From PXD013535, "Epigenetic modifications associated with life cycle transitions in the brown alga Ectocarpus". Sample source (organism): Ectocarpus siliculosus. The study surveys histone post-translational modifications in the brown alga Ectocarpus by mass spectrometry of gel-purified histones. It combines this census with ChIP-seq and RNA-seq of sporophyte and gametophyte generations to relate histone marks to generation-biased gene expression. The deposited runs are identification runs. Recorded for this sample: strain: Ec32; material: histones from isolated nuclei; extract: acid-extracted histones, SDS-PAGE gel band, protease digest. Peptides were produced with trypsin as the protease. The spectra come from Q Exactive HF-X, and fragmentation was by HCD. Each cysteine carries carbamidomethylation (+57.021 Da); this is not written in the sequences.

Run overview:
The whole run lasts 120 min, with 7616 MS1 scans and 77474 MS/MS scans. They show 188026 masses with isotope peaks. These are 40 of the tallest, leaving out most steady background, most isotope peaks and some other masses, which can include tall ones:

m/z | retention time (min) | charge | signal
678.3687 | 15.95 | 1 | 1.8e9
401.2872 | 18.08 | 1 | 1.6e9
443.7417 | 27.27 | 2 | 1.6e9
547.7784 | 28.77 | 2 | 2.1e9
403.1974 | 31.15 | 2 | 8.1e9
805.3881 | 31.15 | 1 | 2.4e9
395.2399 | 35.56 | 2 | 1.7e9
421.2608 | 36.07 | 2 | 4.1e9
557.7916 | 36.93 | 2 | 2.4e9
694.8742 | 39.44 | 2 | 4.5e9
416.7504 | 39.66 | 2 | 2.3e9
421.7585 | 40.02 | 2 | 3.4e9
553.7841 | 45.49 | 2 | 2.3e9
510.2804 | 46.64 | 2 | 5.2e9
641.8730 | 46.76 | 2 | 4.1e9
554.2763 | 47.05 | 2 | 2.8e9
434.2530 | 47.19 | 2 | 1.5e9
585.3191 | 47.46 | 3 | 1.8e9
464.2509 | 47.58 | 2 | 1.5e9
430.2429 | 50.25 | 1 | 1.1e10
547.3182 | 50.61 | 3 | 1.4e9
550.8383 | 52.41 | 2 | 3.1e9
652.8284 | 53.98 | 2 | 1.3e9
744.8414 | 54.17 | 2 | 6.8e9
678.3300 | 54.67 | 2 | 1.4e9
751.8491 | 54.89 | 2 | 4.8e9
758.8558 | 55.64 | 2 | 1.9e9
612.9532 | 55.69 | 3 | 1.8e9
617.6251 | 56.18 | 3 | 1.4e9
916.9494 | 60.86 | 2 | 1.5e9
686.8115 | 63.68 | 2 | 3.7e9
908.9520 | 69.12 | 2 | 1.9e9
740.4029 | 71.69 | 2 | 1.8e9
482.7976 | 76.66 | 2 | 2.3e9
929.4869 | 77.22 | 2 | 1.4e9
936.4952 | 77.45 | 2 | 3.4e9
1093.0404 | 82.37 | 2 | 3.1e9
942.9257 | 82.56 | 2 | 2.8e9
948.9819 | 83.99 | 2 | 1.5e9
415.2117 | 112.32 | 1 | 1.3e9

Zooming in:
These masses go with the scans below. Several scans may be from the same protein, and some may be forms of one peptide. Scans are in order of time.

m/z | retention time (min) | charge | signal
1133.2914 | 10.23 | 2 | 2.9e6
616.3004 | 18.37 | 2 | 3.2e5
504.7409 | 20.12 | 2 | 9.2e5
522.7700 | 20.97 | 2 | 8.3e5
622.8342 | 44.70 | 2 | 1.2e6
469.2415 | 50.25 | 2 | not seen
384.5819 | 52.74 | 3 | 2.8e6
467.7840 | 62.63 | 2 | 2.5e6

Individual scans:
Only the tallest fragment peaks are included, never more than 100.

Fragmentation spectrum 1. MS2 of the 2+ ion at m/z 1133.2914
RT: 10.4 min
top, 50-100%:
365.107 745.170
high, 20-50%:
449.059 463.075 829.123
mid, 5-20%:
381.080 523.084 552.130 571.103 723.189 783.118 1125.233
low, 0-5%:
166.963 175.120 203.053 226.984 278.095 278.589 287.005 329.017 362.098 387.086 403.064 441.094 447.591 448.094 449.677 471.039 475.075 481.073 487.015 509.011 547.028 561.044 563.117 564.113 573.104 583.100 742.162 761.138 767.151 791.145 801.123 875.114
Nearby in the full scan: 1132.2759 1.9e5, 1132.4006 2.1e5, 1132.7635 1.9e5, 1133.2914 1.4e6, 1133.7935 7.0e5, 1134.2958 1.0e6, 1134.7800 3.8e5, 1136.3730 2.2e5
Proposed sequence: unidentified

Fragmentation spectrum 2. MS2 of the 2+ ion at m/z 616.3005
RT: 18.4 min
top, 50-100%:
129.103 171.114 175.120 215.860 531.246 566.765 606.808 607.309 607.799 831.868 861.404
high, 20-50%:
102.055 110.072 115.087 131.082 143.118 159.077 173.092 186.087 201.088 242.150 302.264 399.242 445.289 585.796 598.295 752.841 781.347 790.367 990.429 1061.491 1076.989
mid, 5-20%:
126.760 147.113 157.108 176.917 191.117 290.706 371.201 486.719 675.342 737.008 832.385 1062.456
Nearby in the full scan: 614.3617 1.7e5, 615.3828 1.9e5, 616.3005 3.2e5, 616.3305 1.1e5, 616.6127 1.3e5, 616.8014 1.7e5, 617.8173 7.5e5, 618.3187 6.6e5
Proposed sequence: VAAEADDDKAAR
Certainty: 99%
From: Heat shock protein 40 like protein (Esi_0047_0067, D7G291)
What each peak is:
| m/z | ion |
|---|---|
| 102.055 | imm(E) |
| 143.118 | a2 |
| 157.108 | y1-H2O |
| 171.114 | b2 |
| 175.120 | y1 |
| 242.150 | b3 |
| 445.289 | y4 |
| 486.719 | y9-H2O++ |
| 531.246 | y10++ |
| 566.765 | y11++ |
| 675.342 | y6 |
| 790.367 | y7 |
| 861.404 | y8 |
| 1061.491 | y10 |

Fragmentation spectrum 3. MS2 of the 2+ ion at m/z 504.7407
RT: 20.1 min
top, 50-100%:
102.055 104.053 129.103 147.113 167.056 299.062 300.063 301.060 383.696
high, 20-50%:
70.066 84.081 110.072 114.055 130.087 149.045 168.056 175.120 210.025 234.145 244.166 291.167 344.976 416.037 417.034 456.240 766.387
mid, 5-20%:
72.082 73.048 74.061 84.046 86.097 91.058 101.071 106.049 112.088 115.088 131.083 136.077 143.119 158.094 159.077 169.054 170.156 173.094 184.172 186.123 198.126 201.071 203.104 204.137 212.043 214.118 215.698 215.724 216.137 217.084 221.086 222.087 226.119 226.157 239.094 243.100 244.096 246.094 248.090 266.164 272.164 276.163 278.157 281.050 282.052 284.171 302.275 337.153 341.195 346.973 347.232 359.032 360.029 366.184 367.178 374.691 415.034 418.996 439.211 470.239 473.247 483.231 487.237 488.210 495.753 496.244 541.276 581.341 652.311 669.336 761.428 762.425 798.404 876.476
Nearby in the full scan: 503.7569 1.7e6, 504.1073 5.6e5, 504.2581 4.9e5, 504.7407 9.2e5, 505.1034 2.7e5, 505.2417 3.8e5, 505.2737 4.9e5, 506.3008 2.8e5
Proposed sequence: [Acetyl]-AEPQAEGHK
Certainty: 99%
From: Globin (Esi_0008_0247, D7G782)
What each peak is:
| m/z | ion |
|---|---|
| 70.066 | imm(P) |
| 84.046 | imm(E-H2O) |
| 84.081 | imm(K-NH3) |
| 101.071 | imm(Q) |
| 102.055 | imm(E) |
| 110.072 | imm(H) |
| 114.055 | b1 |
| 129.103 | y1-H2O |
| 130.087 | y1-NH3 |
| 147.113 | y1 |
| 243.100 | b2 |
| 266.164 | y2-H2O |
| 284.171 | y2 |
| 341.195 | y3 |
| 374.691 | y7-H2O++ |
| 383.696 | y7++ |
| 439.211 | y8-H2O++ |
| 470.239 | y4 |
| 541.276 | y5 |
| 652.311 | y6-NH3 |
| 669.336 | y6 |
| 766.387 | y7 |

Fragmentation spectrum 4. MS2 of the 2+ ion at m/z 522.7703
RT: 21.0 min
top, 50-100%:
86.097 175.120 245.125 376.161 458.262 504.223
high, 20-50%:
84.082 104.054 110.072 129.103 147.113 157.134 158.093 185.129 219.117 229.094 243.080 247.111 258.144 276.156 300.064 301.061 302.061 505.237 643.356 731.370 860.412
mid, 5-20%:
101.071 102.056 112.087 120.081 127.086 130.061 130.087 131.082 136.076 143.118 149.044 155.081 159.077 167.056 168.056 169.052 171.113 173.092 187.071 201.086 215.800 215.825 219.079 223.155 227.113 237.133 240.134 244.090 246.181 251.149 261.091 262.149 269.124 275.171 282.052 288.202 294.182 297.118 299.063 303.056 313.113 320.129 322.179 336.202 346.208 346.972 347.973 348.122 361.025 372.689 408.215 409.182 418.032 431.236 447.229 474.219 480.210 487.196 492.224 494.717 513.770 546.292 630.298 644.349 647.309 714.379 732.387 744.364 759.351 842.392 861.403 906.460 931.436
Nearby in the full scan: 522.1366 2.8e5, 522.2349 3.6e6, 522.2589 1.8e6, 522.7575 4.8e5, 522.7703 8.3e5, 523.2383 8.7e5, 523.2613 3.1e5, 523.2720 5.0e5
Proposed sequence: LAEGGAAEAQK
Certainty: 99%
From: Heat shock protein 40 like protein (Esi_0047_0067, D7G291)
What each peak is:
| m/z | ion |
|---|---|
| 84.082 | imm(K-NH3) |
| 86.097 | imm(L/I) |
| 101.071 | imm(Q) |
| 102.056 | imm(E) |
| 129.103 | y1-H2O |
| 130.087 | y1-NH3 |
| 147.113 | y1 |
| 157.134 | a2 |
| 185.129 | b2 |
| 258.144 | y2-NH3 |
| 275.171 | y2 |
| 346.208 | y3 |
| 513.770 | prec-H2O++ |
| 546.292 | y5 |
| 731.370 | y8 |
| 842.392 | y9-H2O |
| 860.412 | y9 |
| 931.436 | y10 |

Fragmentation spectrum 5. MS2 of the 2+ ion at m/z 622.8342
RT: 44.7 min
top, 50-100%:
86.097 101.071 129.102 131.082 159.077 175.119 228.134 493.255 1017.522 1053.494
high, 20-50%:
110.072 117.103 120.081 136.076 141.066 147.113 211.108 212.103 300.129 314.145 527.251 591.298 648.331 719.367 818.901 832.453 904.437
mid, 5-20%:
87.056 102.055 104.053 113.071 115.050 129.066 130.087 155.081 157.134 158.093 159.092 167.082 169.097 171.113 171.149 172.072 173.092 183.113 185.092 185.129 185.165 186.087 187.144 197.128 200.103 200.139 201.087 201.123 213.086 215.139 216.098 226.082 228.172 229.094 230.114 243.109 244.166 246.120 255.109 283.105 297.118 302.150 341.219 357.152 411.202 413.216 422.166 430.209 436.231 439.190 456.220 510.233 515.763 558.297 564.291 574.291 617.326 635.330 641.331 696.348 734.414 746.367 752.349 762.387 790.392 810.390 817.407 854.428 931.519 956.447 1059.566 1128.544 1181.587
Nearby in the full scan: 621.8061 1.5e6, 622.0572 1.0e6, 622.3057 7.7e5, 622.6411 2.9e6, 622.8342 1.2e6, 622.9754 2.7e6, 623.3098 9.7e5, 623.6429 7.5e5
Proposed sequence: NAQVLAGELSSR
Certainty: 95%
From: Queuosine 5'-phosphate N-glycosylase/hydrolase (Esi_0023_0048, D8LIV2)
What each peak is:
| m/z | ion |
|---|---|
| 86.097 | imm(L/I) |
| 87.056 | a1 |
| 101.071 | imm(Q) |
| 102.055 | imm(E) |
| 158.093 | a2 |
| 175.119 | y1 |
| 186.087 | b2 |
| 297.118 | b3-NH3 |
| 314.145 | b3 |
| 413.216 | b4 |
| 648.331 | y6 |
| 719.367 | y7 |
| 832.453 | y8 |
| 931.519 | y9 |
Likely interfering peptide: ASAGGNQVKPGFQMGGGFR (3+, m/z 622.64): b2 159.077, b3 230.114, y4 436.231, y5 493.255, y7 752.349, y9 956.447, y10 1053.494, y11 1181.587

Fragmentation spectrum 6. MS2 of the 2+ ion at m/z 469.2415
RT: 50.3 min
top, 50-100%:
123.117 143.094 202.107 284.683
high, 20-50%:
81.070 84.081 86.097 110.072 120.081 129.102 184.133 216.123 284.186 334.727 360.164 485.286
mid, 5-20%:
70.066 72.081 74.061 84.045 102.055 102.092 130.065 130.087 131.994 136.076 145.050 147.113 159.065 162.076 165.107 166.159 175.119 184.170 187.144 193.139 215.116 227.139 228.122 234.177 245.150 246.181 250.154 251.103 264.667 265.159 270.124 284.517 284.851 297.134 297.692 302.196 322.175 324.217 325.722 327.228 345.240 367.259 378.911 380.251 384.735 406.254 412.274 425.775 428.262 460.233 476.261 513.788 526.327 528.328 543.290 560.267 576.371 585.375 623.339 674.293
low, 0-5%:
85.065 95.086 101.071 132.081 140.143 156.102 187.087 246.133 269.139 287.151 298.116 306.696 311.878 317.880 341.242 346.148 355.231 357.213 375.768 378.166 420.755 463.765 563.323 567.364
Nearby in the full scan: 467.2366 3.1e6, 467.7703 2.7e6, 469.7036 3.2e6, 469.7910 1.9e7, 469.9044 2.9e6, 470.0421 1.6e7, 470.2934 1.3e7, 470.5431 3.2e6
Proposed sequence: not identified

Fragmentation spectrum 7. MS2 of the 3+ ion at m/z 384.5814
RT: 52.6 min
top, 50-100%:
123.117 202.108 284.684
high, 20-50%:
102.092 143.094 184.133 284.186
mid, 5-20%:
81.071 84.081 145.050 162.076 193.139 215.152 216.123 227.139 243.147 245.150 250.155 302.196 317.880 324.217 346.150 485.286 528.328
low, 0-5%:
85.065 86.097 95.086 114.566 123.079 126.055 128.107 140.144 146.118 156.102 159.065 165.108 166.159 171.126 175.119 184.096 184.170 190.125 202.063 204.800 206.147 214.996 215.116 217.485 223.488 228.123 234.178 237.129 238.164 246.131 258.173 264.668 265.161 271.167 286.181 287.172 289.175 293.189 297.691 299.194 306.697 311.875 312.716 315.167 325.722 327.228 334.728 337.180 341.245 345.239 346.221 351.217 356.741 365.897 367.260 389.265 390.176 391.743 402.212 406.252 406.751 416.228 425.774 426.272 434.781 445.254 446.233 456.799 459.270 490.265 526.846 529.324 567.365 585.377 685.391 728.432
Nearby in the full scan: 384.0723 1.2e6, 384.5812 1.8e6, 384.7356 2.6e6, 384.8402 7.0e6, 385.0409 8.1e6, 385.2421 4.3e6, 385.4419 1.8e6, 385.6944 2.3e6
Proposed sequence: not identified

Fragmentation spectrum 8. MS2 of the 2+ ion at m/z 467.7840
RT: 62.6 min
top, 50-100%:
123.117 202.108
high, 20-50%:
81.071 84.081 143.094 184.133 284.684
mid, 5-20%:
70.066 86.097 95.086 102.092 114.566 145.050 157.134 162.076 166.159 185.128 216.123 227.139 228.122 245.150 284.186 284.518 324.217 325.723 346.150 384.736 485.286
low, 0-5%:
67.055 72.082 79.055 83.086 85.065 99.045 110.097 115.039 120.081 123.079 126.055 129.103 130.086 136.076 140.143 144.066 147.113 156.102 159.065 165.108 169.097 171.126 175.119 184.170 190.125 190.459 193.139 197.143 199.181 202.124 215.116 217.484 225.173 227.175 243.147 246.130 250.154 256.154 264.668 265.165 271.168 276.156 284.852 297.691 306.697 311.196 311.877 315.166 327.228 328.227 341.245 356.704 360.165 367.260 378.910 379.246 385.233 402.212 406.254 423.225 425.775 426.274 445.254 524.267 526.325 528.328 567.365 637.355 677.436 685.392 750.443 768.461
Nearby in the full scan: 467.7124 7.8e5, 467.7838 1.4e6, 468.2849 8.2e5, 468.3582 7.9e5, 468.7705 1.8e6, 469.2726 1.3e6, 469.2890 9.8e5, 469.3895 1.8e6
Proposed sequence: ALLITFEK
Certainty: 90%
From: Globin (Esi_0008_0247, D7G782)
What each peak is:
| m/z | ion |
|---|---|
| 84.081 | imm(K-NH3) |
| 86.097 | imm(L/I) |
| 120.081 | imm(F) |
| 129.103 | y1-H2O |
| 130.086 | y1-NH3 |
| 147.113 | y1 |
| 157.134 | a2 |
| 185.128 | b2 |
| 276.156 | y2 |
| 423.225 | y3 |
| 524.267 | y4 |
| 637.355 | y5 |
| 750.443 | y6 |

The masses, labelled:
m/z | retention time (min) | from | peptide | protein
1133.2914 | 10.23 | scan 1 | unassigned | -
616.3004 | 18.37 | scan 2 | VAAEADDDKAAR | Heat shock protein 40 like protein (D7G291)
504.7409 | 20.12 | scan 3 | [Acetyl]-AEPQAEGHK | Globin (D7G782)
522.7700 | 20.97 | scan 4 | LAEGGAAEAQK | Heat shock protein 40 like protein (D7G291)
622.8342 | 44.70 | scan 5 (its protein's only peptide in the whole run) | NAQVLAGELSSR | Queuosine 5'-phosphate N-glycosylase/hydrolase (D8LIV2) (rests on one peptide)
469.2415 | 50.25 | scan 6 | unassigned | -
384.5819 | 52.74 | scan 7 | unassigned | -
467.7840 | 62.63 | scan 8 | ALLITFEK | Globin (D7G782)

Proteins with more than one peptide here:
- Scans 2 and 4: 2 peptides of Heat shock protein 40 like protein (Esi_0047_0067, D7G291). These scans cover residues 176-186 and 237-248 of its 537 residues.
- Scans 3 and 8: 2 peptides of Globin (Esi_0008_0247, D7G782). These scans cover residues 2-10 and 113-120 of its 161 residues.